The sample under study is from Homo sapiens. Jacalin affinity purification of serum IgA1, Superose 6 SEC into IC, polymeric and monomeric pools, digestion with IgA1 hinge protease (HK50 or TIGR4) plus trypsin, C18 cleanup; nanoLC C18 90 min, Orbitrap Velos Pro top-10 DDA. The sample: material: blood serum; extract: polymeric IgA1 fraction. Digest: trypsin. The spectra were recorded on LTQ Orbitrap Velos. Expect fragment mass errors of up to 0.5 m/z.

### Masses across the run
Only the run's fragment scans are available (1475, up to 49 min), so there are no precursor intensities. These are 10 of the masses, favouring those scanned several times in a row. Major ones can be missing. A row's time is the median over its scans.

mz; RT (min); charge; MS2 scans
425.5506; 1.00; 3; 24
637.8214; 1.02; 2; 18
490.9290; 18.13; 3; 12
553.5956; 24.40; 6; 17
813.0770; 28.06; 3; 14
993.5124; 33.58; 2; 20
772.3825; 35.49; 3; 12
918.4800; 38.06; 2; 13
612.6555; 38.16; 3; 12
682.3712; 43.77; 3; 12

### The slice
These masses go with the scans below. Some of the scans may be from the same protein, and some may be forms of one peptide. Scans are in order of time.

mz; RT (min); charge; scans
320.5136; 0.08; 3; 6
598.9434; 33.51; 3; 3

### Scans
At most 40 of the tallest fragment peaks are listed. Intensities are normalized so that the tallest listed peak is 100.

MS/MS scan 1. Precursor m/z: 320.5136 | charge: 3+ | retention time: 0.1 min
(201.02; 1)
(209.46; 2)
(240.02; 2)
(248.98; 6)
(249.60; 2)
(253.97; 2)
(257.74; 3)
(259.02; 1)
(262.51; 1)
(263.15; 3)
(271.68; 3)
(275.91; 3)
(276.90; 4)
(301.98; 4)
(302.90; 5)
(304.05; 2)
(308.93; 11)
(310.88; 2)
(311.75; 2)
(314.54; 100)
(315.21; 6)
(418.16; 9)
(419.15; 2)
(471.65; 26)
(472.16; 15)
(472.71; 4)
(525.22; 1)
Peak labels: 271.68 = b5 2+; 302.90 = y5 2+; 314.54 = parent-H2O 3+; 418.16 = y3; 419.15 = y3 iso1
Best candidate: QKVSVNER, very likely, 95%
From: Haptoglobin (HP, P00738)

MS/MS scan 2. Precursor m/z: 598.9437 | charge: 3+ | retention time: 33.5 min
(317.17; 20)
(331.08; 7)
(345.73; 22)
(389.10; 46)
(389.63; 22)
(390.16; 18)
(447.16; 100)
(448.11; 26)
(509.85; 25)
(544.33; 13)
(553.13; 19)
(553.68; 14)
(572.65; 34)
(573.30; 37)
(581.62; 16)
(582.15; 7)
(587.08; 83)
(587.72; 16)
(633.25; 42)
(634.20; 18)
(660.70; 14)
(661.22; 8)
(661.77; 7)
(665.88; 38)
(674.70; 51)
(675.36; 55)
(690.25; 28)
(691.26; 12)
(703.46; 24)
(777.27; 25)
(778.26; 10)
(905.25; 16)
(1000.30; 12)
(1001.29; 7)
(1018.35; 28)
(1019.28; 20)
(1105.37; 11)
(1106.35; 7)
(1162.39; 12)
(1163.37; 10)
Peak labels: 317.17 = b7 2+; 331.08 = y6 2+; 544.33 = y11-H2O 2+; 553.13 = y11 2+; 581.62 = y12 2+; 633.25 = b7; 634.20 = b7 iso1; 690.25 = b8; 691.26 = b8 iso1; 905.25 = y9; 1105.37 = y11; 1106.35 = y11 iso1; 1162.39 = y12; 1163.37 = y12 iso1
Best candidate: TGTTGQSGAESGTTEPSAR, toss-up, 60%; or none of these, toss-up, 40%
From: Mucin-19 (MUC19, Q7Z5P9), if the peptide is right

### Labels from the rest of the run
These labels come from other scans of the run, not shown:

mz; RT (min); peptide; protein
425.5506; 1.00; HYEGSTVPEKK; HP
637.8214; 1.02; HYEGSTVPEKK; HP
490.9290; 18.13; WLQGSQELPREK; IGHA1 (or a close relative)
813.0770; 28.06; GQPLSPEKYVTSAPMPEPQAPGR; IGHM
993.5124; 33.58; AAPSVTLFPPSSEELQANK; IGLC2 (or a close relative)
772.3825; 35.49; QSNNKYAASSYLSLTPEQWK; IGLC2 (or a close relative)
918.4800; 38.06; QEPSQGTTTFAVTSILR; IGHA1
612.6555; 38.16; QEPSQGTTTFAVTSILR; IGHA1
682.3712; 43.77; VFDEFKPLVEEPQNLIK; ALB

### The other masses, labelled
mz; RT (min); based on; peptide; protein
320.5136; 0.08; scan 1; QKVSVNER; HP
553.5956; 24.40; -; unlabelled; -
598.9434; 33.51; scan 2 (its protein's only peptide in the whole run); TGTTGQSGAESGTTEPSAR (uncertain); MUC19, if the peptide is right (rests on one peptide)